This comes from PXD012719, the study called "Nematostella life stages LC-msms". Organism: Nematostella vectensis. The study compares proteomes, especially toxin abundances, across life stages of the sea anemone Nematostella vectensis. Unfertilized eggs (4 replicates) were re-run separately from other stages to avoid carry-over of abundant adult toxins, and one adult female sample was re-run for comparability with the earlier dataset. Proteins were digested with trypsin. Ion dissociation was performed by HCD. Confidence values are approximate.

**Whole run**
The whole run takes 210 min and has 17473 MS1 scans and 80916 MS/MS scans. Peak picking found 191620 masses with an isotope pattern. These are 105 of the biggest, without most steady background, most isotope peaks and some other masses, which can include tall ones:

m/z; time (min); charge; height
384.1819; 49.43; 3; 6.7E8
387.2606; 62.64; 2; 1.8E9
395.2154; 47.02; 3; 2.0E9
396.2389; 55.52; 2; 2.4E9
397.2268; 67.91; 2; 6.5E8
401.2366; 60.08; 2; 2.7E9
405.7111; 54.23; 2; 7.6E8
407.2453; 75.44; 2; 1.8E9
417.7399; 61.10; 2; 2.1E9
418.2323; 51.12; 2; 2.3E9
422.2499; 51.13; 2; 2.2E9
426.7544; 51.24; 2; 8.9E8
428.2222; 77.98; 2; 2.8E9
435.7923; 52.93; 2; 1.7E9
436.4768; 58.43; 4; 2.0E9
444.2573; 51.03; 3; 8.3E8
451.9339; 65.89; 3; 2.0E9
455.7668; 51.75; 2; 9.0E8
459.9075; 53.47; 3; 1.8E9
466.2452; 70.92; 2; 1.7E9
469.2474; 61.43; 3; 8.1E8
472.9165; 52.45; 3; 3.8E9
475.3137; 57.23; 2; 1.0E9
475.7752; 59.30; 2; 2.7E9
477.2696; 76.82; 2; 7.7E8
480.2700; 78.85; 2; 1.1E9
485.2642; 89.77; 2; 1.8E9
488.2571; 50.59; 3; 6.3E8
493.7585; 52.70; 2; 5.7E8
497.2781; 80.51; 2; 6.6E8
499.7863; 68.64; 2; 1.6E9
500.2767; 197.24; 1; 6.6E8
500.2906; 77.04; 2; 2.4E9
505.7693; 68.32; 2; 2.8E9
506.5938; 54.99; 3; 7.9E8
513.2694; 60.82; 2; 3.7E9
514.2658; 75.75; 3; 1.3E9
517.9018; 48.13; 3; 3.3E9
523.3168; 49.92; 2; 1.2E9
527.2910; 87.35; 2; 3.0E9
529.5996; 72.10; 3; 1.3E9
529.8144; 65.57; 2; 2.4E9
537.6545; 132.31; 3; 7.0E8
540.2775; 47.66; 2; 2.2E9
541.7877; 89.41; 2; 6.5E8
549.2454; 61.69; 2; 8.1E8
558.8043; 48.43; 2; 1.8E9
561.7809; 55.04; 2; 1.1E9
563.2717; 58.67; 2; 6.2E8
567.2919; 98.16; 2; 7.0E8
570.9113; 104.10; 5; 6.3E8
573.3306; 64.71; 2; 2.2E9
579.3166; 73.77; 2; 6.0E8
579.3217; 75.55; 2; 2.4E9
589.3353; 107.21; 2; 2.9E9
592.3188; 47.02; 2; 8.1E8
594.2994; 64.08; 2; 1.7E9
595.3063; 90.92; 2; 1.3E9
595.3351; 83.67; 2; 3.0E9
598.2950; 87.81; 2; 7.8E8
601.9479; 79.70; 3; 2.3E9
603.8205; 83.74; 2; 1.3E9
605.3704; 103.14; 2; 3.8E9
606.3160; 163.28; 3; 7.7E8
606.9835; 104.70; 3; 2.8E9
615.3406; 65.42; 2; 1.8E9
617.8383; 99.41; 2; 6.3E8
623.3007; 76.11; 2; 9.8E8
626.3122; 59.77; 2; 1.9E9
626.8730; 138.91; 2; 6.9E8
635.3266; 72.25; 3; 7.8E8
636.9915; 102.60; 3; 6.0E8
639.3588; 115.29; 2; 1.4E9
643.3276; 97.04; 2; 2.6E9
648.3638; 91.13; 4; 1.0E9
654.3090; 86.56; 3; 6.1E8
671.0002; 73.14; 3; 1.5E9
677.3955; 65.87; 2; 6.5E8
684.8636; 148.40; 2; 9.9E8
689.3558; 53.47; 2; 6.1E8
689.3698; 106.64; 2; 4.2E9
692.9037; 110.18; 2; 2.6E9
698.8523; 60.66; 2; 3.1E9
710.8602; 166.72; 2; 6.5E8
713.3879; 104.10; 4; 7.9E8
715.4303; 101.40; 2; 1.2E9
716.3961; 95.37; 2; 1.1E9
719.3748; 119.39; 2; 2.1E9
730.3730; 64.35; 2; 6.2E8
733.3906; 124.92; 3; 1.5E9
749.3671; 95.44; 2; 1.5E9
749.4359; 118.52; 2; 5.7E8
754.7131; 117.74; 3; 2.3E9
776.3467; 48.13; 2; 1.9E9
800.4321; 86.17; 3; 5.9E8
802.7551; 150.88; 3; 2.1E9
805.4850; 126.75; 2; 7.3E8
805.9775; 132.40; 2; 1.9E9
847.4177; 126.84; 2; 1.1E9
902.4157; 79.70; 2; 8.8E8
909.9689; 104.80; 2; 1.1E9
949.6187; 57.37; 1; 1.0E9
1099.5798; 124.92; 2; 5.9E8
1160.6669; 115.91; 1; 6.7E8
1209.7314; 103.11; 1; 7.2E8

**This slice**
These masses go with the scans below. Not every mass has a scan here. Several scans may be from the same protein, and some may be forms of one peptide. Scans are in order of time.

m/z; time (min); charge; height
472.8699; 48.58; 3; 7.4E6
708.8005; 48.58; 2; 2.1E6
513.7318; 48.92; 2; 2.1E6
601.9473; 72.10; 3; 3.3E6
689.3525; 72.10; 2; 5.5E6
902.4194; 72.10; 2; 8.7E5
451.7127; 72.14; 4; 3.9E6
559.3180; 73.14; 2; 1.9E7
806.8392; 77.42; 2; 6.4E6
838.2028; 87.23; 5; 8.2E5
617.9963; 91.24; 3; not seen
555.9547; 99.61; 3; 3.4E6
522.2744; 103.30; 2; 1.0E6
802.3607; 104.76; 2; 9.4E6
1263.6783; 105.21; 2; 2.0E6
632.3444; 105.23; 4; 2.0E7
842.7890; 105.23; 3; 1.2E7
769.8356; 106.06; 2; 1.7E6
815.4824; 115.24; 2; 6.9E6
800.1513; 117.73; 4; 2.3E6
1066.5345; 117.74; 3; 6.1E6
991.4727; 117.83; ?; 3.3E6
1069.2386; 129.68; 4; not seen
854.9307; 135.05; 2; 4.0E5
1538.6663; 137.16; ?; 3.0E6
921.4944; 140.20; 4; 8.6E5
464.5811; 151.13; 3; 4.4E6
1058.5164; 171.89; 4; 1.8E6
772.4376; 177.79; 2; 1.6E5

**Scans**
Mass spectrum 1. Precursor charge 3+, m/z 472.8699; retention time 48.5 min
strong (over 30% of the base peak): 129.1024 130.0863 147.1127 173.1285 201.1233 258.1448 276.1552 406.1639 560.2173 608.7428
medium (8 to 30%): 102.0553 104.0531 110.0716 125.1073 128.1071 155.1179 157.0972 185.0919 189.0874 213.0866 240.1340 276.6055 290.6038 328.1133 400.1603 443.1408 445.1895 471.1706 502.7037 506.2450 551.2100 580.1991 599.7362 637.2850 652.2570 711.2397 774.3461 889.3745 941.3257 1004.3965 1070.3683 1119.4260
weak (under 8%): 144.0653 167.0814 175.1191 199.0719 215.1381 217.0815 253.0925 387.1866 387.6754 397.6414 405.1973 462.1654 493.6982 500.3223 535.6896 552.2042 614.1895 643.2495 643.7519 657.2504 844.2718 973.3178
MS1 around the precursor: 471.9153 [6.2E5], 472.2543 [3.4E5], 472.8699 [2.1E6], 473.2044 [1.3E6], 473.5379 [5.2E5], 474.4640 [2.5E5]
Best match: LSPDDDHMTEEK (99%)
From: Uncharacterized protein (NEMVEDRAFT_v1g167354, A7S7E1)
Identified fragments:
| m/z | ion |
|---|---|
| 147.1127 | y1 |
| 276.1552 | y2 |
| 405.1973 | y3 |
| 506.2450 | y4 |
| 637.2850 | y5 |
| 774.3461 | y6 |
| 387.6754 | y6 2+ |
| 889.3745 | y7 |
| 445.1895 | y7 2+ |
| 1004.3965 | y8 |
| 502.7037 | y8 2+ |
| 1119.4260 | y9 |
| 560.2173 | y9 2+ |
| 608.7428 | y10 2+ |
| 406.1639 | y10 3+ |
| 652.2570 | y11 2+ |
| 201.1233 | b2 |
| 129.1024 | y1-H2O |
| 130.0863 | y1-NH3 |
| 258.1448 | y2-H2O |
| 387.1866 | y3-H2O |
| 493.6982 | y8-H2O 2+ |
| 551.2100 | y9-H2O 2+ |
| 599.7362 | y10-H2O 2+ |
| 643.7519 | y11-NH3 2+ |
| 173.1285 | a2 |
| 157.0972 | int SP-CO |
| 167.0814 | int SP-H2O |
| 185.0919 | int SP |
| 213.0866 | int PD |
| 253.0925 | int DH |
| 328.1133 | int PDD |
| 443.1408 | int PDDD |
| 580.1991 | int PDDDH |
| 711.2397 | int PDDDHM |
| 102.0553 | Imm-E |
| 104.0531 | Imm-M |
| 110.0716 | Imm-H |

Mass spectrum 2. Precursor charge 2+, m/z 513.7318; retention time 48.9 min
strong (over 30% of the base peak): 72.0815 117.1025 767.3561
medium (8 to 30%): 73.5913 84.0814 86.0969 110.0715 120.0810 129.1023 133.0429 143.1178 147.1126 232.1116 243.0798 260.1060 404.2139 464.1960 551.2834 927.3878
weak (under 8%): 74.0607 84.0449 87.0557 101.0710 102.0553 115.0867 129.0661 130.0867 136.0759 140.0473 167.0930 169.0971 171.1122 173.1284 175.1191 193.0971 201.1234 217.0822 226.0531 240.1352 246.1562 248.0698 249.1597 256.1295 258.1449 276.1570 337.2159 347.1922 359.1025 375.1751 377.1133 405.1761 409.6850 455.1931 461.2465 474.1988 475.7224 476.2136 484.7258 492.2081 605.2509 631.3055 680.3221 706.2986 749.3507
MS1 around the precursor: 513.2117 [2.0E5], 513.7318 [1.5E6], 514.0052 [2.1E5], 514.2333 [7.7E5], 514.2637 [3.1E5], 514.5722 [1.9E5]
Best match: VC(cam)SEFGAEK (99%)
From: Prosaposin (NEMVEDRAFT_v1g248018, A7SXX5)
Identified fragments:
| m/z | ion |
|---|---|
| 147.1126 | y1 |
| 276.1570 | y2 |
| 347.1922 | y3 |
| 404.2139 | y4 |
| 551.2834 | y5 |
| 680.3221 | y6 |
| 767.3561 | y7 |
| 927.3878 | y8 |
| 464.1960 | y8 2+ |
| 260.1060 | b2 |
| 129.1023 | y1-H2O |
| 130.0867 | y1-NH3 |
| 258.1449 | y2-H2O |
| 749.3507 | y7-H2O |
| 375.1751 | y7-H2O 2+ |
| 455.1931 | y8-H2O 2+ |
| 232.1116 | a2 |
| 101.0710 | int GA-CO |
| 129.0661 | int GA |
| 217.0822 | int SE |
| 248.0698 | int C(cam)S |
| 359.1025 | int C(cam)SE-H2O |
| 377.1133 | int C(cam)SE |
| 405.1761 | int EFGA |
| 72.0815 | Imm-V |
| 84.0449 | Imm-E-H2O |
| 84.0814 | Imm-K-NH3 |
| 102.0553 | Imm-E |
| 120.0810 | Imm-F |
| 133.0429 | Imm-C(cam) |

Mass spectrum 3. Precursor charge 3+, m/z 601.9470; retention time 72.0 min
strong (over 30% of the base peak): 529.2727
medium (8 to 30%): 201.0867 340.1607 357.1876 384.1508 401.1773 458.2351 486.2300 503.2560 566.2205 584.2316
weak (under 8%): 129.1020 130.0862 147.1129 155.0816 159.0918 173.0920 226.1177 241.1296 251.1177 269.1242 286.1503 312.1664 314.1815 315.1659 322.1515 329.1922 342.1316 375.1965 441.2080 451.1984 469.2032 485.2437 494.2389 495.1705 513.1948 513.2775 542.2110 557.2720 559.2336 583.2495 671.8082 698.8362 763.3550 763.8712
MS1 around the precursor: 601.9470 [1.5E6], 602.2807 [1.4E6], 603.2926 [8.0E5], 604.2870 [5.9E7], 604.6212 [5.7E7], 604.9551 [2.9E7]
Best match: MFEHIRPGC(cam)VDWEK (90%)
From: Uncharacterized protein (NEMVEDRAFT_v1g167354, A7S7E1)
Identified fragments:
| m/z | ion |
|---|---|
| 147.1129 | y1 |
| 698.8362 | y11 2+ |
| 763.3550 | y12 2+ |
| 671.8082 | b11 2+ |
| 129.1020 | y1-H2O |
| 130.0862 | y1-NH3 |
| 251.1177 | a2 |
| 159.0918 | Imm-W |

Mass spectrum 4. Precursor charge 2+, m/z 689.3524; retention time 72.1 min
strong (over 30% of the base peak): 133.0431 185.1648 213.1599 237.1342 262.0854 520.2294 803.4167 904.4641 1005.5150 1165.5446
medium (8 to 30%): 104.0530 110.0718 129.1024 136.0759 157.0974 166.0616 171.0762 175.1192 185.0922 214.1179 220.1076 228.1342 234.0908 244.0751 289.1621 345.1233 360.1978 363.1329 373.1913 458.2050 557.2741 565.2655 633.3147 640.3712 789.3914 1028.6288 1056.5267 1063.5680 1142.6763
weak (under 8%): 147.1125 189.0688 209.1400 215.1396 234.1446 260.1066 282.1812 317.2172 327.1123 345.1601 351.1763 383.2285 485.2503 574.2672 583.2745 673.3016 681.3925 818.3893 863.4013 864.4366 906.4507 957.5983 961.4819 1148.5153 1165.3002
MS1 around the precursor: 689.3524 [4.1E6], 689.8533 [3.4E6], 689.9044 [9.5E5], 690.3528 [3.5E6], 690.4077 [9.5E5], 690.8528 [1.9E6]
Best match: LVC(cam)TTLGLC(cam)ANR (99%)
From: Prosaposin (NEMVEDRAFT_v1g248018, A7SXX5)
Identified fragments:
| m/z | ion |
|---|---|
| 175.1192 | y1 |
| 289.1621 | y2 |
| 360.1978 | y3 |
| 520.2294 | y4 |
| 633.3147 | y5 |
| 803.4167 | y7 |
| 904.4641 | y8 |
| 1005.5150 | y9 |
| 1165.5446 | y10 |
| 583.2745 | y10 2+ |
| 213.1599 | b2 |
| 373.1913 | b3 |
| 673.3016 | y6-NH3 |
| 1148.5153 | y10-NH3 |
| 574.2672 | y10-H2O 2+ |
| 557.2741 | b5-H2O |
| 185.1648 | a2 |
| 215.1396 | int TL |
| 234.0908 | int C(cam)T-CO |
| 244.0751 | int C(cam)T-H2O |
| 260.1066 | int VC(cam) |
| 262.0854 | int C(cam)T |
| 345.1233 | int C(cam)TT-H2O |
| 345.1601 | int LC(cam)A |
| 363.1329 | int C(cam)TT |
| 133.0431 | Imm-C(cam) |

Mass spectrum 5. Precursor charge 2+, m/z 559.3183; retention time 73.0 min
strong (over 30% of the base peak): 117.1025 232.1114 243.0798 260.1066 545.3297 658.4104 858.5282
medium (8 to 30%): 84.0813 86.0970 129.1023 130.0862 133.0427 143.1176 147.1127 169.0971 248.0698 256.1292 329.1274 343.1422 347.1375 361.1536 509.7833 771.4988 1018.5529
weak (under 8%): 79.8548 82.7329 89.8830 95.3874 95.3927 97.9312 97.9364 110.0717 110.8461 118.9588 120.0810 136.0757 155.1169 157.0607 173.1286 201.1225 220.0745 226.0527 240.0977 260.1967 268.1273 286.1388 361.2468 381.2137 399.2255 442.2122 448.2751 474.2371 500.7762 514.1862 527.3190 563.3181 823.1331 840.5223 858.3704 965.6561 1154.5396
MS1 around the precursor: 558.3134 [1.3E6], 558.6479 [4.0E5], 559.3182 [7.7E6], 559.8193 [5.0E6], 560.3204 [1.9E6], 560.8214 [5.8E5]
Best match: VC(cam)SILPSTIK (99%)
From: Prosaposin (NEMVEDRAFT_v1g248018, A7SXX5)
Identified fragments:
| m/z | ion |
|---|---|
| 147.1127 | y1 |
| 260.1967 | y2 |
| 361.2468 | y3 |
| 448.2751 | y4 |
| 545.3297 | y5 |
| 658.4104 | y6 |
| 771.4988 | y7 |
| 858.5282 | y8 |
| 1018.5529 | y9 |
| 509.7833 | y9 2+ |
| 260.1066 | b2 |
| 347.1375 | b3 |
| 129.1023 | y1-H2O |
| 130.0862 | y1-NH3 |
| 527.3190 | y5-H2O |
| 840.5223 | y8-H2O |
| 500.7762 | y9-H2O 2+ |
| 329.1274 | b3-H2O |
| 442.2122 | b4-H2O |
| 232.1114 | a2 |
| 173.1286 | int SI-CO |
| 201.1225 | int SI |
| 220.0745 | int C(cam)S-CO |
| 248.0698 | int C(cam)S |
| 268.1273 | int PST-H2O |
| 286.1388 | int PST |
| 343.1422 | int C(cam)SI-H2O |
| 361.1536 | int C(cam)SI |
| 399.2255 | int LPST |
| 474.2371 | int C(cam)SIL |
| 84.0813 | Imm-K-NH3 |
| 86.0970 | Imm-L/I |
| 133.0427 | Imm-C(cam) |

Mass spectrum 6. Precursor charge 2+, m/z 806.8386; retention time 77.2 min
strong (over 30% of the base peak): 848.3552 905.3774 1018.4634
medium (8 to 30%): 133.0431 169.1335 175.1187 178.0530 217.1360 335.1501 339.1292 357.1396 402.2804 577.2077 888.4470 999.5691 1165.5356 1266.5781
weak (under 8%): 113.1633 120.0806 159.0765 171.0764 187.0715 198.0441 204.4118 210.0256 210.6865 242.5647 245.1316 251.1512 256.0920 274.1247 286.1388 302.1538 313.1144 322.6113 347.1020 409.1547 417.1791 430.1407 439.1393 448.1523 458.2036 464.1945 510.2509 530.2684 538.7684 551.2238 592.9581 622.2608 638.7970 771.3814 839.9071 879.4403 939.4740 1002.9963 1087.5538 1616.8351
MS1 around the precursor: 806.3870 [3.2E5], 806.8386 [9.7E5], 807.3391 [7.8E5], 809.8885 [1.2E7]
Best match: DAC(cam)TFLGPEAS(fo)EC(cam)K (80%); or another sequence or form (20%)
From: Prosaposin (NEMVEDRAFT_v1g248018, A7SXX5), if the peptide is right
Identified fragments:
| m/z | ion |
|---|---|
| 551.2238 | y4 |
| 622.2608 | y5 |
| 848.3552 | y7 |
| 905.3774 | y8 |
| 1018.4634 | y9 |
| 1165.5356 | y10 |
| 1266.5781 | y11 |
| 187.0715 | b2 |
| 347.1020 | b3 |
| 448.1523 | b4 |
| 430.1407 | b4-H2O |
| 577.2077 | b5-H2O |
| 159.0765 | a2 |
| 120.0806 | Imm-F |
| 133.0431 | Imm-C(cam) |

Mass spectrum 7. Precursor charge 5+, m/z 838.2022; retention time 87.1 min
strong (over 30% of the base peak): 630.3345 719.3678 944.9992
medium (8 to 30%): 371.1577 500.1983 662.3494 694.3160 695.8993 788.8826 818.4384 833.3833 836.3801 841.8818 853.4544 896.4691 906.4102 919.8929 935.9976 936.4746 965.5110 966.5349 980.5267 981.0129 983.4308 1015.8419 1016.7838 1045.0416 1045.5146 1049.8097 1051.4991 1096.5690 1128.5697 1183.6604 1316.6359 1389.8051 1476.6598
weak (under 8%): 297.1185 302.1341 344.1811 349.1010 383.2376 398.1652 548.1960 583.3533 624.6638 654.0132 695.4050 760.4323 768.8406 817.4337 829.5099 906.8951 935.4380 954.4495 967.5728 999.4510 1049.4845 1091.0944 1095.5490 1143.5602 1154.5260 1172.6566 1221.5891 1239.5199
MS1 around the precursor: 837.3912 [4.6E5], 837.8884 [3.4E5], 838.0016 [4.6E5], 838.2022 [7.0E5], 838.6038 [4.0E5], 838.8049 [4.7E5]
Best match: LETDEGITEAHEASAQEGQTEAPSADEPVNLHFVSIVHK as its M+1 isotope (85%); or another sequence or form (15%)
From: Ubiquitin carboxyl-terminal hydrolase (NEMVEDRAFT_v1g107252, A7S784)
Identified fragments:
| m/z | ion |
|---|---|
| 383.2376 | y3 |
| 583.3533 | y5 |
| 966.5349 | y8 |
| 1389.8051 | y12 |
| 695.4050 | y12 2+ |
| 817.4337 | y14 2+ |
| 896.4691 | y16 2+ |
| 944.9992 | y17 2+ |
| 630.3345 | y17 3+ |
| 980.5267 | y18 2+ |
| 654.0132 | y18 3+ |
| 1045.0416 | y19 2+ |
| 1095.5490 | y20 2+ |
| 1316.6359 | y24 2+ |
| 1143.5602 | y32 3+ |
| 344.1811 | b3 |
| 841.8818 | b16 2+ |
| 906.4102 | b17 2+ |
| 1049.4845 | b20 2+ |
| 935.9976 | y17-H2O 2+ |
| 936.4746 | y17-NH3 2+ |
| 768.8406 | b15-H2O 2+ |
| 302.1341 | int TEA |
| 371.1577 | int PSAD |
| 500.1983 | int PSADE |

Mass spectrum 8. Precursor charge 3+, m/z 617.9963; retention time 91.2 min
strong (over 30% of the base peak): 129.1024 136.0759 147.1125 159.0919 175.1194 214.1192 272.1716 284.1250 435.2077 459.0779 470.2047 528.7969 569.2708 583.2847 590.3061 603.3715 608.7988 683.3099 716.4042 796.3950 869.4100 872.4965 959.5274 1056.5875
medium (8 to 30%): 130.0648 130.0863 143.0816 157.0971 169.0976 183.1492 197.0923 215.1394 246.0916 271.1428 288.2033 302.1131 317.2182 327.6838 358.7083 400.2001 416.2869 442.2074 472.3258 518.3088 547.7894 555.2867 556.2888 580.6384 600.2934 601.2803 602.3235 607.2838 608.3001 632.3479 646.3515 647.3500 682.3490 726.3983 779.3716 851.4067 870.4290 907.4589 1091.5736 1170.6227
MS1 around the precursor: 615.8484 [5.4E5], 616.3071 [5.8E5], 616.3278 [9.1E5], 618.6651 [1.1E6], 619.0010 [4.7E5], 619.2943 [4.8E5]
Best match: IPADWVNPSGVYHVGIK (99%)
From: Tripeptidyl-peptidase 2 (NEMVEDRAFT_v1g176183, A7T1C0)
Identified fragments:
| m/z | ion |
|---|---|
| 147.1125 | y1 |
| 317.2182 | y3 |
| 416.2869 | y4 |
| 716.4042 | y6 |
| 358.7083 | y6 2+ |
| 872.4965 | y8 |
| 959.5274 | y9 |
| 1056.5875 | y10 |
| 528.7969 | y10 2+ |
| 1170.6227 | y11 |
| 583.2847 | b5 |
| 682.3490 | b6 |
| 796.3950 | b7 |
| 129.1024 | y1-H2O |
| 130.0863 | y1-NH3 |
| 779.3716 | b7-NH3 |
| 183.1492 | a2 |
| 555.2867 | a5 |
| 284.1250 | int PAD |
| 400.2001 | int WVN |
| 470.2047 | int PADW |
| 569.2708 | int PADWV |
| 683.3099 | int PADWVN |
| 136.0759 | Imm-Y |
| 159.0919 | Imm-W |

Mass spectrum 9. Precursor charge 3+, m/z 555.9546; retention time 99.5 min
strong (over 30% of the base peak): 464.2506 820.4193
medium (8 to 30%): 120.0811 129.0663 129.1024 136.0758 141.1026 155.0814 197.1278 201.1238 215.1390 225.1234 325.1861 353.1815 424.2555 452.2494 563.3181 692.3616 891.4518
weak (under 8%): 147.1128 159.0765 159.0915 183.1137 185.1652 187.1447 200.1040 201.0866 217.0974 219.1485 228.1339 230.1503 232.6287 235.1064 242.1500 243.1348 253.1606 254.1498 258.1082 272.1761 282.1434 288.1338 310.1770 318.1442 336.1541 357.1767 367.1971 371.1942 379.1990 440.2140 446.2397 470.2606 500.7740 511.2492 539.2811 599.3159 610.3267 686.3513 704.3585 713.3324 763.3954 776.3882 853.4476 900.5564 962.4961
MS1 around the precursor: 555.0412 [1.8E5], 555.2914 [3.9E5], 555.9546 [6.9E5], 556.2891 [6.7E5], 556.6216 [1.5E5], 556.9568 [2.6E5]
Best match: ELGAVFSAAGAEVPGYK (99%)
From: Uncharacterized protein (NEMVEDRAFT_v1g167354, A7S7E1)
Identified fragments:
| m/z | ion |
|---|---|
| 147.1128 | y1 |
| 310.1770 | y2 |
| 367.1971 | y3 |
| 464.2506 | y4 |
| 232.6287 | y4 2+ |
| 563.3181 | y5 |
| 692.3616 | y6 |
| 763.3954 | y7 |
| 820.4193 | y8 |
| 891.4518 | y9 |
| 962.4961 | y10 |
| 243.1348 | b2 |
| 371.1942 | b4 |
| 470.2606 | b5 |
| 704.3585 | b7 |
| 129.1024 | y1-H2O |
| 446.2397 | y4-H2O |
| 225.1234 | b2-H2O |
| 282.1434 | b3-H2O |
| 353.1815 | b4-H2O |
| 452.2494 | b5-H2O |
| 599.3159 | b6-H2O |
| 686.3513 | b7-H2O |
| 215.1390 | a2 |
| 129.0663 | int GA |
| 155.0814 | int PG |
| 159.0765 | int SA |
| 197.1278 | int VP |
| 200.1040 | int AAG |
| 201.0866 | int AE |
| 217.0974 | int FS-H2O |
| 228.1339 | int GAV |
| 235.1064 | int FS |
| 242.1500 | int LGA |
| 254.1498 | int VPG |
| 258.1082 | int GAE |
| 318.1442 | int PGY |
| 357.1767 | int GAEV |
| 120.0811 | Imm-F |
| 136.0758 | Imm-Y |

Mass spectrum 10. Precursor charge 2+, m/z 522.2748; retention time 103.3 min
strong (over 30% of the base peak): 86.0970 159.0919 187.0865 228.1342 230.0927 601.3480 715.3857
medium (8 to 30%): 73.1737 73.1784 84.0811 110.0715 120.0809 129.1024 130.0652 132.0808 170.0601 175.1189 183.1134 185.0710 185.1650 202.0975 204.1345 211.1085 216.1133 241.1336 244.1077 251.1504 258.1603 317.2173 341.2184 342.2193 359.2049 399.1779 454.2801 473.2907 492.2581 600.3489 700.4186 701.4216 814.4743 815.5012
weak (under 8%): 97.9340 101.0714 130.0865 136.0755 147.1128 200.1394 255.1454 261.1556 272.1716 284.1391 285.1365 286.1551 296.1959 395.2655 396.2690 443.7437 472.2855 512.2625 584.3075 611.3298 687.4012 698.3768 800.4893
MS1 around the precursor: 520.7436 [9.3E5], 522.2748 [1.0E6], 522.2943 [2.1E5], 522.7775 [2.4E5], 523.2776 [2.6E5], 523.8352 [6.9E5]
Best match: (carb)-WVNFHLGK (85%); or another sequence or form (15%)
From: Uncharacterized protein (NEMVEDRAFT_v1g167354, A7S7E1)
Identified fragments:
| m/z | ion |
|---|---|
| 147.1128 | y1 |
| 204.1345 | y2 |
| 317.2173 | y3 |
| 454.2801 | y4 |
| 601.3480 | y5 |
| 715.3857 | y6 |
| 230.0927 | b1 |
| 129.1024 | y1-H2O |
| 130.0865 | y1-NH3 |
| 202.0975 | a1 |
| 399.1779 | int NFH |
| 512.2625 | int NFHL |
| 84.0811 | Imm-K-NH3 |
| 86.0970 | Imm-L/I |
| 110.0715 | Imm-H |
| 120.0809 | Imm-F |
| 159.0919 | Imm-W |

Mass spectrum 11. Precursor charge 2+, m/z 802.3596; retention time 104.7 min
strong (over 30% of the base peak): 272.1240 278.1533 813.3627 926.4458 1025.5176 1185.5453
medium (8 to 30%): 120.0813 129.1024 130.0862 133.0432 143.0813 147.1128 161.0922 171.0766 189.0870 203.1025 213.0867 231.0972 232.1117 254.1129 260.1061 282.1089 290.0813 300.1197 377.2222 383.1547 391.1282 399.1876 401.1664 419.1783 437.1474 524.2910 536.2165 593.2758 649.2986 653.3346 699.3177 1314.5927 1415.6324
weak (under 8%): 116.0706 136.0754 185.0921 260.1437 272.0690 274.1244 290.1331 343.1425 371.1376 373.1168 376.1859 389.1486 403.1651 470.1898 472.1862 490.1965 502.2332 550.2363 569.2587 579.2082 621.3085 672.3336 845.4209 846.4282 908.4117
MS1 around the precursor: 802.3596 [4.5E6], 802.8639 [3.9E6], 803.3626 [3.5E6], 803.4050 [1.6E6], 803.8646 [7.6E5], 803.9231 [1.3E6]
Best match: TSTEC(cam)VLC(cam)EFVMK (99%)
From: Prosaposin (NEMVEDRAFT_v1g248018, A7SXX5)
Identified fragments:
| m/z | ion |
|---|---|
| 147.1128 | y1 |
| 278.1533 | y2 |
| 377.2222 | y3 |
| 524.2910 | y4 |
| 653.3346 | y5 |
| 813.3627 | y6 |
| 926.4458 | y7 |
| 1025.5176 | y8 |
| 1185.5453 | y9 |
| 593.2758 | y9 2+ |
| 1314.5927 | y10 |
| 1415.6324 | y11 |
| 189.0870 | b2 |
| 290.1331 | b3 |
| 419.1783 | b4 |
| 579.2082 | b5 |
| 129.1024 | y1-H2O |
| 130.0862 | y1-NH3 |
| 260.1437 | y2-H2O |
| 699.3177 | y11-H2O 2+ |
| 171.0766 | b2-H2O |
| 272.1240 | b3-H2O |
| 401.1664 | b4-H2O |
| 161.0922 | a2 |
| 203.1025 | int TE-CO |
| 213.0867 | int TE-H2O |
| 231.0972 | int TE |
| 232.1117 | int C(cam)V-CO |
| 260.1061 | int C(cam)V |
| 272.0690 | int EC(cam)-H2O |
| 274.1244 | int LC(cam) |
| 290.0813 | int EC(cam) |
| 371.1376 | int EC(cam)V-H2O |
| 373.1168 | int TEC(cam)-H2O |
| 376.1859 | int EFV |
| 389.1486 | int EC(cam)V |
| 391.1282 | int TEC(cam) |
| 403.1651 | int LC(cam)E |
| 437.1474 | int C(cam)EF |
| 490.1965 | int TEC(cam)V |
| 502.2332 | int EC(cam)VL |
| 536.2165 | int C(cam)EFV |
| 550.2363 | int LC(cam)EF |
| 120.0813 | Imm-F |
| 133.0432 | Imm-C(cam) |

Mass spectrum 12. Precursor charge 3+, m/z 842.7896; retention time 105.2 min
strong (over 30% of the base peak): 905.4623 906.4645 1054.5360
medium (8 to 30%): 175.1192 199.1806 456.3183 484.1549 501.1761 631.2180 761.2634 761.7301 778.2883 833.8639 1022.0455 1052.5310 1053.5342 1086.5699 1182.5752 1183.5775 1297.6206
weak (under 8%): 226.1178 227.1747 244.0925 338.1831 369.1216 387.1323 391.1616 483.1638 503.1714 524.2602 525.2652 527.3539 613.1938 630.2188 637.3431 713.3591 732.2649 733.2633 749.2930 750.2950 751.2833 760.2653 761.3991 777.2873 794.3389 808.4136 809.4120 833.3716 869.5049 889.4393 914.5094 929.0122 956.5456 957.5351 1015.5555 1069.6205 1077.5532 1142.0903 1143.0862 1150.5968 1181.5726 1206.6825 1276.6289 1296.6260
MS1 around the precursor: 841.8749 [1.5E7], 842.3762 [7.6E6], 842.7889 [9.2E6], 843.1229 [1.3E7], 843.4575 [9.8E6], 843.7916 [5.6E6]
Best match: LLQEGETIEGLHHLSPEELLLR (90%)
From: Uncharacterized protein (NEMVEDRAFT_v1g167354, A7S7E1)
Identified fragments:
| m/z | ion |
|---|---|
| 175.1192 | y1 |
| 869.5049 | y7 |
| 956.5456 | y8 |
| 1069.6205 | y9 |
| 1206.6825 | y10 |
| 929.0122 | y16 2+ |
| 1022.0455 | y18 2+ |
| 1086.5699 | y19 2+ |
| 1150.5968 | y20 2+ |
| 227.1747 | b2 |
| 1077.5532 | y19-H2O 2+ |
| 1142.0903 | y20-NH3 2+ |
| 1052.5310 | b10-H2O |
| 1054.5360 | b19-H2O 2+ |
| 199.1806 | a2 |

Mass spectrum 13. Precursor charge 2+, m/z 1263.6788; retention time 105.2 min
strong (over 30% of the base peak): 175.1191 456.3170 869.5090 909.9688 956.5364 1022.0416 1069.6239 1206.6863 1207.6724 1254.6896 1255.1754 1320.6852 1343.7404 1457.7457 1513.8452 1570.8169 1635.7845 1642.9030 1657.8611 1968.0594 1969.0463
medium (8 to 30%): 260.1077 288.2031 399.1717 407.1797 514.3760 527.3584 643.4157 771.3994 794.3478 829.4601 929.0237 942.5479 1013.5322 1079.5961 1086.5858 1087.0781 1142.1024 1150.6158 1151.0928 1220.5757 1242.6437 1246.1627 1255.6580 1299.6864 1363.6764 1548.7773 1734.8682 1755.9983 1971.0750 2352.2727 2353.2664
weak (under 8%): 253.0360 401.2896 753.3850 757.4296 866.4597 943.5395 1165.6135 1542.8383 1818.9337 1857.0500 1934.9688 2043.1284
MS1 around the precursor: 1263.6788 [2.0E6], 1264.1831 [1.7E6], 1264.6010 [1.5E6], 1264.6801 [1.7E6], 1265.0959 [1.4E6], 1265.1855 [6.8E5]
The same neutral mass as scan 12, at another charge and at about the same time. Recurring here: scan 12's y7, y8, y9, y10, y16 2+, y18 2+, y19 2+ and y20 2+.
Best match: LLQEGETIEGLHHLSPEELLLR (99%)
From: Uncharacterized protein (NEMVEDRAFT_v1g167354, A7S7E1)
Identified fragments:
| m/z | ion |
|---|---|
| 175.1191 | y1 |
| 288.2031 | y2 |
| 401.2896 | y3 |
| 514.3760 | y4 |
| 643.4157 | y5 |
| 869.5090 | y7 |
| 956.5364 | y8 |
| 1069.6239 | y9 |
| 1206.6863 | y10 |
| 1343.7404 | y11 |
| 1513.8452 | y13 |
| 757.4296 | y13 2+ |
| 1642.9030 | y14 |
| 1755.9983 | y15 |
| 1857.0500 | y16 |
| 929.0237 | y16 2+ |
| 1022.0416 | y18 2+ |
| 1086.5858 | y19 2+ |
| 1150.6158 | y20 2+ |
| 771.3994 | b7 |
| 1013.5322 | b9 |
| 1320.6852 | b12 |
| 1457.7457 | b13 |
| 1570.8169 | b14 |
| 1657.8611 | b15 |
| 2352.2727 | b21 |
| 1968.0594 | y17-H2O |
| 1969.0463 | y17-NH3 |
| 1142.1024 | y20-NH3 2+ |
| 753.3850 | b7-H2O |
| 866.4597 | b8-H2O |
| 1165.6135 | b11-H2O |
| 1542.8383 | a14 |
| 1254.6896 | precursor-H2O 2+ |
| 1255.1754 | precursor-NH3 2+ |
| 1087.0781 | y19 2+ isotope |
| 2353.2664 | b21 isotope |

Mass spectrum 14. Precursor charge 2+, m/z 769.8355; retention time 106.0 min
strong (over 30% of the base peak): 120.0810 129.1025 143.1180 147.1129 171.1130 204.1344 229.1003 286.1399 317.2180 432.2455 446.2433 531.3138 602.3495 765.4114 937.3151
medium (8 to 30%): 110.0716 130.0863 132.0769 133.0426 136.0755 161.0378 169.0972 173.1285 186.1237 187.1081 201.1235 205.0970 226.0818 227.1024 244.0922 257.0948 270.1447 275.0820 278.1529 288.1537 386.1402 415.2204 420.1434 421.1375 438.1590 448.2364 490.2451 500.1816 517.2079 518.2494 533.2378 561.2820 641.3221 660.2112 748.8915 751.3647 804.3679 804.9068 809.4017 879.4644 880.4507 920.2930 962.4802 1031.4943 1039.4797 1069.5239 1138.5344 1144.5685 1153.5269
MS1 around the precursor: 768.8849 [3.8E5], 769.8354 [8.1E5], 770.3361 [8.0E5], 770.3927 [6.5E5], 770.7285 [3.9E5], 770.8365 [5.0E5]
Best match: C(pyrocam)IENC(cam)NYAVDLGK (75%); or another sequence or form (25%)
From: Uncharacterized protein (NEMVEDRAFT_v1g167354, A7S7E1), if the peptide is right
Identified fragments:
| m/z | ion |
|---|---|
| 147.1129 | y1 |
| 204.1344 | y2 |
| 317.2180 | y3 |
| 432.2455 | y4 |
| 531.3138 | y5 |
| 602.3495 | y6 |
| 765.4114 | y7 |
| 879.4644 | y8 |
| 1039.4797 | y9 |
| 1153.5269 | y10 |
| 257.0948 | b2 |
| 386.1402 | b3 |
| 500.1816 | b4 |
| 660.2112 | b5 |
| 937.3151 | b7 |
| 129.1025 | y1-H2O |
| 130.0863 | y1-NH3 |
| 186.1237 | y2-H2O |
| 187.1081 | y2-NH3 |
| 415.2204 | y4-NH3 |
| 920.2930 | b7-NH3 |
| 229.1003 | a2 |
| 143.1180 | int AV-CO |
| 171.1130 | int AV |
| 226.0818 | int EN-H2O |
| 244.0922 | int EN |
| 275.0820 | int NC(cam) |
| 286.1399 | int AVD |
| 517.2079 | int IENC(cam) |
| 133.0426 | Imm-C(cam) |
| 136.0755 | Imm-Y |

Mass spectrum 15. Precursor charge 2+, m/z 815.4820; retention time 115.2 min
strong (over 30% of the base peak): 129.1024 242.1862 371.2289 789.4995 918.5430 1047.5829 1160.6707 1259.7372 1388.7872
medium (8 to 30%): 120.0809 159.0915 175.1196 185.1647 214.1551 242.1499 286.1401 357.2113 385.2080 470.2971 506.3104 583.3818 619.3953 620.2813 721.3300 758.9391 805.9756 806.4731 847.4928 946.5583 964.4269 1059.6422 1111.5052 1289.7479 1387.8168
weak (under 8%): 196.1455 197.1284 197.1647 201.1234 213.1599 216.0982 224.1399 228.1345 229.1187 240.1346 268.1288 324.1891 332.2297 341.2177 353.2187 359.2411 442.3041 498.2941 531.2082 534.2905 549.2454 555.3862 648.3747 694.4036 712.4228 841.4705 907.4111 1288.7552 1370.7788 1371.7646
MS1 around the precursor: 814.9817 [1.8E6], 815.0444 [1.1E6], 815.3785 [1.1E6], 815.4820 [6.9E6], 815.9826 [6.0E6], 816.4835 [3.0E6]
Best match: QIVQTLVSLLSDGKK as its M+1 isotope (99%)
From: Prosaposin (NEMVEDRAFT_v1g248018, A7SXX5)
Identified fragments:
| m/z | ion |
|---|---|
| 332.2297 | y3 |
| 534.2905 | y5 |
| 847.4928 | y8 |
| 946.5583 | y9 |
| 1059.6422 | y10 |
| 1160.6707 | y11 |
| 1288.7552 | y12 |
| 1387.8168 | y13 |
| 694.4036 | y13 2+ |
| 242.1499 | b2 |
| 341.2177 | b3 |
| 129.1024 | y1-H2O |
| 1370.7788 | y13-NH3 |
| 224.1399 | b2-H2O |
| 324.1891 | b3-NH3 |
| 214.1551 | a2 |
| 805.9756 | precursor-H2O 2+ |
| 806.4731 | precursor-NH3 2+ |
| 1289.7479 | y12 isotope |

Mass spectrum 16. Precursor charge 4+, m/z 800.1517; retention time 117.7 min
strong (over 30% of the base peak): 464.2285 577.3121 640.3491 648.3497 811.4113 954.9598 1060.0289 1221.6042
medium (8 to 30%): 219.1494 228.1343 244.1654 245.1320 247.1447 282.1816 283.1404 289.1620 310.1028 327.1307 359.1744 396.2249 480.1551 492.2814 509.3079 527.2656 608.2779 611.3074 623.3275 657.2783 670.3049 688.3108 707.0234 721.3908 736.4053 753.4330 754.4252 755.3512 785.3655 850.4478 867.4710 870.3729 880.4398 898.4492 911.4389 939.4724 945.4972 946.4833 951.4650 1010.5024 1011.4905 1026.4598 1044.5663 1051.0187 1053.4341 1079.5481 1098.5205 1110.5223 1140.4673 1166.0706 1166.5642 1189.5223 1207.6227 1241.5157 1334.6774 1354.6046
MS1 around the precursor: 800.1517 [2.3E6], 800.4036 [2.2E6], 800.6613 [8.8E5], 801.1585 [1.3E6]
Best match: MINPALINPDPLSDEDKLPNAQYAISMAR (99%)
From: Uncharacterized protein (NEMVEDRAFT_v1g167354, A7S7E1)
Identified fragments:
| m/z | ion |
|---|---|
| 464.2285 | y4 |
| 577.3121 | y5 |
| 289.1620 | y5 2+ |
| 648.3497 | y6 |
| 811.4113 | y7 |
| 939.4724 | y8 |
| 1010.5024 | y9 |
| 1221.6042 | y11 |
| 611.3074 | y11 2+ |
| 1334.6774 | y12 |
| 911.4389 | y16 2+ |
| 954.9598 | y17 2+ |
| 1011.4905 | y18 2+ |
| 1060.0289 | y19 2+ |
| 707.0234 | y19 3+ |
| 1166.0706 | y21 2+ |
| 245.1320 | b2 |
| 359.1744 | b3 |
| 527.2656 | b5 |
| 640.3491 | b6 |
| 753.4330 | b7 |
| 867.4710 | b8 |
| 1079.5481 | b10 |
| 1051.0187 | y19-H2O 2+ |
| 623.3275 | b6-NH3 |
| 736.4053 | b7-NH3 |
| 850.4478 | b8-NH3 |
| 228.1343 | int IN |
| 282.1816 | int PAL |
| 283.1404 | int NPA |
| 327.1307 | int NPD |
| 396.2249 | int INPA |
| 509.3079 | int PALIN |
| 1166.5642 | y21 2+ isotope |

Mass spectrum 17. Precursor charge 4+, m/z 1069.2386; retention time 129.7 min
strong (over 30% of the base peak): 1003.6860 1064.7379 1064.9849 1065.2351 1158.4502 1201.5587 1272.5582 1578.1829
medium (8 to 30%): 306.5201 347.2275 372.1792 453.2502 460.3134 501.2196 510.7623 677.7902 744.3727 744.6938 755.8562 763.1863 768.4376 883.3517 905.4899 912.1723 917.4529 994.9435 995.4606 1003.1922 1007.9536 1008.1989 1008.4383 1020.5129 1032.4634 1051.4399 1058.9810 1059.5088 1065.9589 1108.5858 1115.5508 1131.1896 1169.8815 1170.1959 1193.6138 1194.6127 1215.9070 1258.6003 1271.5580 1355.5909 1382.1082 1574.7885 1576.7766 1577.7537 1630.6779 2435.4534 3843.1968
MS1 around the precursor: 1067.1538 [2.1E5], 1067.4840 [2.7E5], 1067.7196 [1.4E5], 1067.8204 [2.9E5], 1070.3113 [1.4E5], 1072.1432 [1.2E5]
Best match: (carb)-SELEEHDFELTEEQLGDLKESFDEFDVDHNGHITVK (30%); or another sequence or form (70%)
From: Uncharacterized protein (NEMVEDRAFT_v1g167354, A7S7E1), if the peptide is right
Identified fragments:
| m/z | ion |
|---|---|
| 347.2275 | y3 |
| 460.3134 | y4 |
| 768.4376 | y7 |
| 905.4899 | y8 |
| 453.2502 | y8 2+ |
| 1020.5129 | y9 |
| 510.7623 | y9 2+ |
| 755.8562 | y13 2+ |
| 994.9435 | y17 2+ |
| 1058.9810 | y18 2+ |
| 1115.5508 | y19 2+ |
| 1201.5587 | y21 2+ |
| 1131.1896 | y29 3+ |
| 883.3517 | b7 |
| 1272.5582 | b10 |
| 1578.1829 | b26 2+ |
| 1355.5909 | b11-H2O |
| 1064.7379 | precursor-H2O 4+ |
| 1064.9849 | precursor-NH3 4+ |
| 501.2196 | int ELEE |
| 1065.2351 | precursor-NH3 4+ isotope |

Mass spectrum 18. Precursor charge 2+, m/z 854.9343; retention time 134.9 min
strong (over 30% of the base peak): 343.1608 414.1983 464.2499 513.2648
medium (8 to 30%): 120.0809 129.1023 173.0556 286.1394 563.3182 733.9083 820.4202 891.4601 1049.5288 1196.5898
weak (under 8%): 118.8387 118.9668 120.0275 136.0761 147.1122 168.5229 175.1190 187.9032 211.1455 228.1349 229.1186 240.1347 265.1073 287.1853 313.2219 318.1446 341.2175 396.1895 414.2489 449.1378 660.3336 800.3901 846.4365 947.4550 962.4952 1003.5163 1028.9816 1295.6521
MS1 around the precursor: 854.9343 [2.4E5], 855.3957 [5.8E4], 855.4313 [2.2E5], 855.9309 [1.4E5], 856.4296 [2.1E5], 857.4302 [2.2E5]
Compared with scan 9, the neutral mass is about 43.01 Da heavier. The peaks in common include that scan's y1, y4, y5, y8, y9 and y10. Shifted by that mass: that scan's b2 to 286.1394, b4 to 414.1983, b5 to 513.2648.
Best match: (carb)-ELGAVFSAAGAEVPGYK (90%)
From: Uncharacterized protein (NEMVEDRAFT_v1g167354, A7S7E1)
Identified fragments:
| m/z | ion |
|---|---|
| 147.1122 | y1 |
| 464.2499 | y4 |
| 563.3182 | y5 |
| 820.4202 | y8 |
| 891.4601 | y9 |
| 962.4952 | y10 |
| 1049.5288 | y11 |
| 1196.5898 | y12 |
| 1295.6521 | y13 |
| 173.0556 | b1 |
| 286.1394 | b2 |
| 343.1608 | b3 |
| 414.1983 | b4 |
| 513.2648 | b5 |
| 660.3336 | b6 |
| 129.1023 | y1-H2O |
| 396.1895 | b4-H2O |
| 800.3901 | b8-H2O |
| 228.1349 | int GAV |
| 229.1186 | int EV |
| 318.1446 | int PGY |
| 341.2175 | int LGAV |
| 120.0809 | Imm-F |
| 136.0761 | Imm-Y |

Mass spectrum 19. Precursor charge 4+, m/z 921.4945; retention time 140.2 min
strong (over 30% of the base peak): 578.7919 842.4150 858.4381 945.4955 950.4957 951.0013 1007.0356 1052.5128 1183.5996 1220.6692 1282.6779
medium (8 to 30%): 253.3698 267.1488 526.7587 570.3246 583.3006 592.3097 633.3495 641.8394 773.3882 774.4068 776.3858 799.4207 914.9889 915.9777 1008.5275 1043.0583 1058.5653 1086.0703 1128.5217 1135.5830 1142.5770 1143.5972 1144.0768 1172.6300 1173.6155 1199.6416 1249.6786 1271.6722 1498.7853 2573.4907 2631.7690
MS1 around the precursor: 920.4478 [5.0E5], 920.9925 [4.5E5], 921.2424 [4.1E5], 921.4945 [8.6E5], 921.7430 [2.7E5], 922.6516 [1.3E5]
Best match: VFTIHENQTLVINSALAIGC(cam)NLVNIGAGDLAEGKK as its M+3 isotope (85%); or another sequence or form (15%)
From: Uncharacterized protein (NEMVEDRAFT_v1g167354, A7S7E1)
Identified fragments:
| m/z | ion |
|---|---|
| 945.4955 | y10 |
| 1058.5653 | y11 |
| 1172.6300 | y12 |
| 1271.6722 | y13 |
| 1498.7853 | y15 |
| 858.4381 | y17 2+ |
| 914.9889 | y18 2+ |
| 950.4957 | y19 2+ |
| 1007.0356 | y20 2+ |
| 1086.0703 | y22 2+ |
| 1199.6416 | y24 2+ |
| 1183.5996 | b10 |
| 592.3097 | b10 2+ |
| 1282.6779 | b11 |
| 641.8394 | b11 2+ |
| 799.4207 | y8-H2O |
| 1052.5128 | b9-H2O |
| 526.7587 | b9-H2O 2+ |
| 583.3006 | b10-H2O 2+ |
| 951.0013 | y19 2+ isotope |

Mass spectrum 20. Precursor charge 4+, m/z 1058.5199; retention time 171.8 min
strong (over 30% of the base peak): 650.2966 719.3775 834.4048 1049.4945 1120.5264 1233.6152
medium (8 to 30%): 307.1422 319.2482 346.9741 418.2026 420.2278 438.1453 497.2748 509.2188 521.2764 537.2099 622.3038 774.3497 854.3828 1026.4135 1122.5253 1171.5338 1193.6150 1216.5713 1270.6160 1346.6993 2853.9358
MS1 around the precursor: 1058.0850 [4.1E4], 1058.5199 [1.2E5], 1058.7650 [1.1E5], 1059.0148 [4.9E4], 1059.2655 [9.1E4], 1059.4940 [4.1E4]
Best match: VC(cam)NYLPSQIASEC(cam)NAIVSEYGSTVLQIIANTDPTTLC(cam)K as its M+1 isotope (85%); or another sequence or form (15%)
From: Prosaposin (NEMVEDRAFT_v1g248018, A7SXX5)
Identified fragments:
| m/z | ion |
|---|---|
| 307.1422 | y2 |
| 420.2278 | y3 |
| 521.2764 | y4 |
| 719.3775 | y6 |
| 834.4048 | y7 |
| 1049.4945 | y9 |
| 1120.5264 | y10 |
| 1346.6993 | y12 |
| 537.2099 | b4 |
| 650.2966 | b5 |
| 1216.5713 | b11-NH3 |
| 509.2188 | a4 |
| 622.3038 | a5 |
| 438.1453 | int C(cam)NY |
| 497.2748 | int PSQIA |

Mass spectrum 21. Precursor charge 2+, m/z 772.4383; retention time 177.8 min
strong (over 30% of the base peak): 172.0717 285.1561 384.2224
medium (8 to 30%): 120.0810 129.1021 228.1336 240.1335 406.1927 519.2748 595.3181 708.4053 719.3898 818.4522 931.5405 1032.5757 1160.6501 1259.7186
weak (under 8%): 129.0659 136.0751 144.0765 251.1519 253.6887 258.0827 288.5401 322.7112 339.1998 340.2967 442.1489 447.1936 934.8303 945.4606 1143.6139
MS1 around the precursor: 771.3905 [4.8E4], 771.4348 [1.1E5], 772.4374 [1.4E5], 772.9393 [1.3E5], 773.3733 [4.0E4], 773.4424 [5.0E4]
Best match: (carb)-QIVQTLVSLLSDGK (90%)
From: Prosaposin (NEMVEDRAFT_v1g248018, A7SXX5)
Identified fragments:
| m/z | ion |
|---|---|
| 406.1927 | y4 |
| 519.2748 | y5 |
| 719.3898 | y7 |
| 818.4522 | y8 |
| 931.5405 | y9 |
| 1032.5757 | y10 |
| 1160.6501 | y11 |
| 1259.7186 | y12 |
| 172.0717 | b1 |
| 285.1561 | b2 |
| 384.2224 | b3 |
| 129.1021 | y1-H2O |
| 1143.6139 | y11-NH3 |
| 595.3181 | b5-H2O |
| 708.4053 | b6-H2O |
| 144.0765 | a1 |
| 228.1336 | int VQ |

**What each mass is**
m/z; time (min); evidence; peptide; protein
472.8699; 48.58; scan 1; LSPDDDHMTEEK; Uncharacterized protein (A7S7E1)
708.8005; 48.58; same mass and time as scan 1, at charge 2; LSPDDDHMTEEK; Uncharacterized protein (A7S7E1)
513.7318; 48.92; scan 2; VC(cam)SEFGAEK; Prosaposin (A7SXX5)
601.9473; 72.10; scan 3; MFEHIRPGC(cam)VDWEK; Uncharacterized protein (A7S7E1)
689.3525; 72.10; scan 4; LVC(cam)TTLGLC(cam)ANR; Prosaposin (A7SXX5)
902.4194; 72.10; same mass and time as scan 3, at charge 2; MFEHIRPGC(cam)VDWEK; Uncharacterized protein (A7S7E1)
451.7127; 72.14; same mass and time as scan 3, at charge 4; MFEHIRPGC(cam)VDWEK; Uncharacterized protein (A7S7E1)
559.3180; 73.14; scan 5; VC(cam)SILPSTIK; Prosaposin (A7SXX5)
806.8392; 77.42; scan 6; DAC(cam)TFLGPEAS(fo)EC(cam)K (uncertain); Prosaposin (A7SXX5), if the peptide is right
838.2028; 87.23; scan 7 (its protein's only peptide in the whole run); LETDEGITEAHEASAQEGQTEAPSADEPVNLHFVSIVHK as its M+1 isotope; Ubiquitin carboxyl-terminal hydrolase (A7S784) (rests on one peptide)
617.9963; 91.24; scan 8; IPADWVNPSGVYHVGIK; Tripeptidyl-peptidase 2 (A7T1C0)
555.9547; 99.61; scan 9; ELGAVFSAAGAEVPGYK; Uncharacterized protein (A7S7E1)
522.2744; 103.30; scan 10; (carb)-WVNFHLGK; Uncharacterized protein (A7S7E1)
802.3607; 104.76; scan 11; TSTEC(cam)VLC(cam)EFVMK; Prosaposin (A7SXX5)
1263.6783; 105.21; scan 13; LLQEGETIEGLHHLSPEELLLR; Uncharacterized protein (A7S7E1)
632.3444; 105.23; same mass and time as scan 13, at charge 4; LLQEGETIEGLHHLSPEELLLR; Uncharacterized protein (A7S7E1)
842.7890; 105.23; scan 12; LLQEGETIEGLHHLSPEELLLR; Uncharacterized protein (A7S7E1)
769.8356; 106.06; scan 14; C(pyrocam)IENC(cam)NYAVDLGK (uncertain); Uncharacterized protein (A7S7E1), if the peptide is right
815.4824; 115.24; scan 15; QIVQTLVSLLSDGKK as its M+1 isotope; Prosaposin (A7SXX5)
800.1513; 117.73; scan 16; MINPALINPDPLSDEDKLPNAQYAISMAR; Uncharacterized protein (A7S7E1)
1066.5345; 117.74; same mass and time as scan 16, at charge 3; MINPALINPDPLSDEDKLPNAQYAISMAR; Uncharacterized protein (A7S7E1)
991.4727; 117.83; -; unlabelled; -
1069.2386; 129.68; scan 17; (carb)-SELEEHDFELTEEQLGDLKESFDEFDVDHNGHITVK (only a guess); Uncharacterized protein (A7S7E1), if the peptide is right
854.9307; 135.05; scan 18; (carb)-ELGAVFSAAGAEVPGYK; Uncharacterized protein (A7S7E1)
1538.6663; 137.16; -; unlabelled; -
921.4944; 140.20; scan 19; VFTIHENQTLVINSALAIGC(cam)NLVNIGAGDLAEGKK as its M+3 isotope; Uncharacterized protein (A7S7E1)
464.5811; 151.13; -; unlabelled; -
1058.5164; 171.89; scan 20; VC(cam)NYLPSQIASEC(cam)NAIVSEYGSTVLQIIANTDPTTLC(cam)K as its M+1 isotope; Prosaposin (A7SXX5)
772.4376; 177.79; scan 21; (carb)-QIVQTLVSLLSDGK; Prosaposin (A7SXX5)

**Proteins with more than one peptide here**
- Scans 1, 3, 9, 10, 12, 13, 16, 18 and 19: 7 peptides of Uncharacterized protein (NEMVEDRAFT_v1g167354, A7S7E1). These scans cover residues 38-54, 190-224, 254-283, 442-455, 527-538 and 584-612 of its 656 residues. Scans 14 and 17 may belong here too.
- Scans 2, 4, 5, 11, 15, 20 and 21: 7 peptides of Prosaposin (NEMVEDRAFT_v1g248018, A7SXX5). These scans cover residues 160-168, 181-195, 238-250, 272-281, 307-318 and 368-405 of its 468 residues. Scan 6 may belong here too.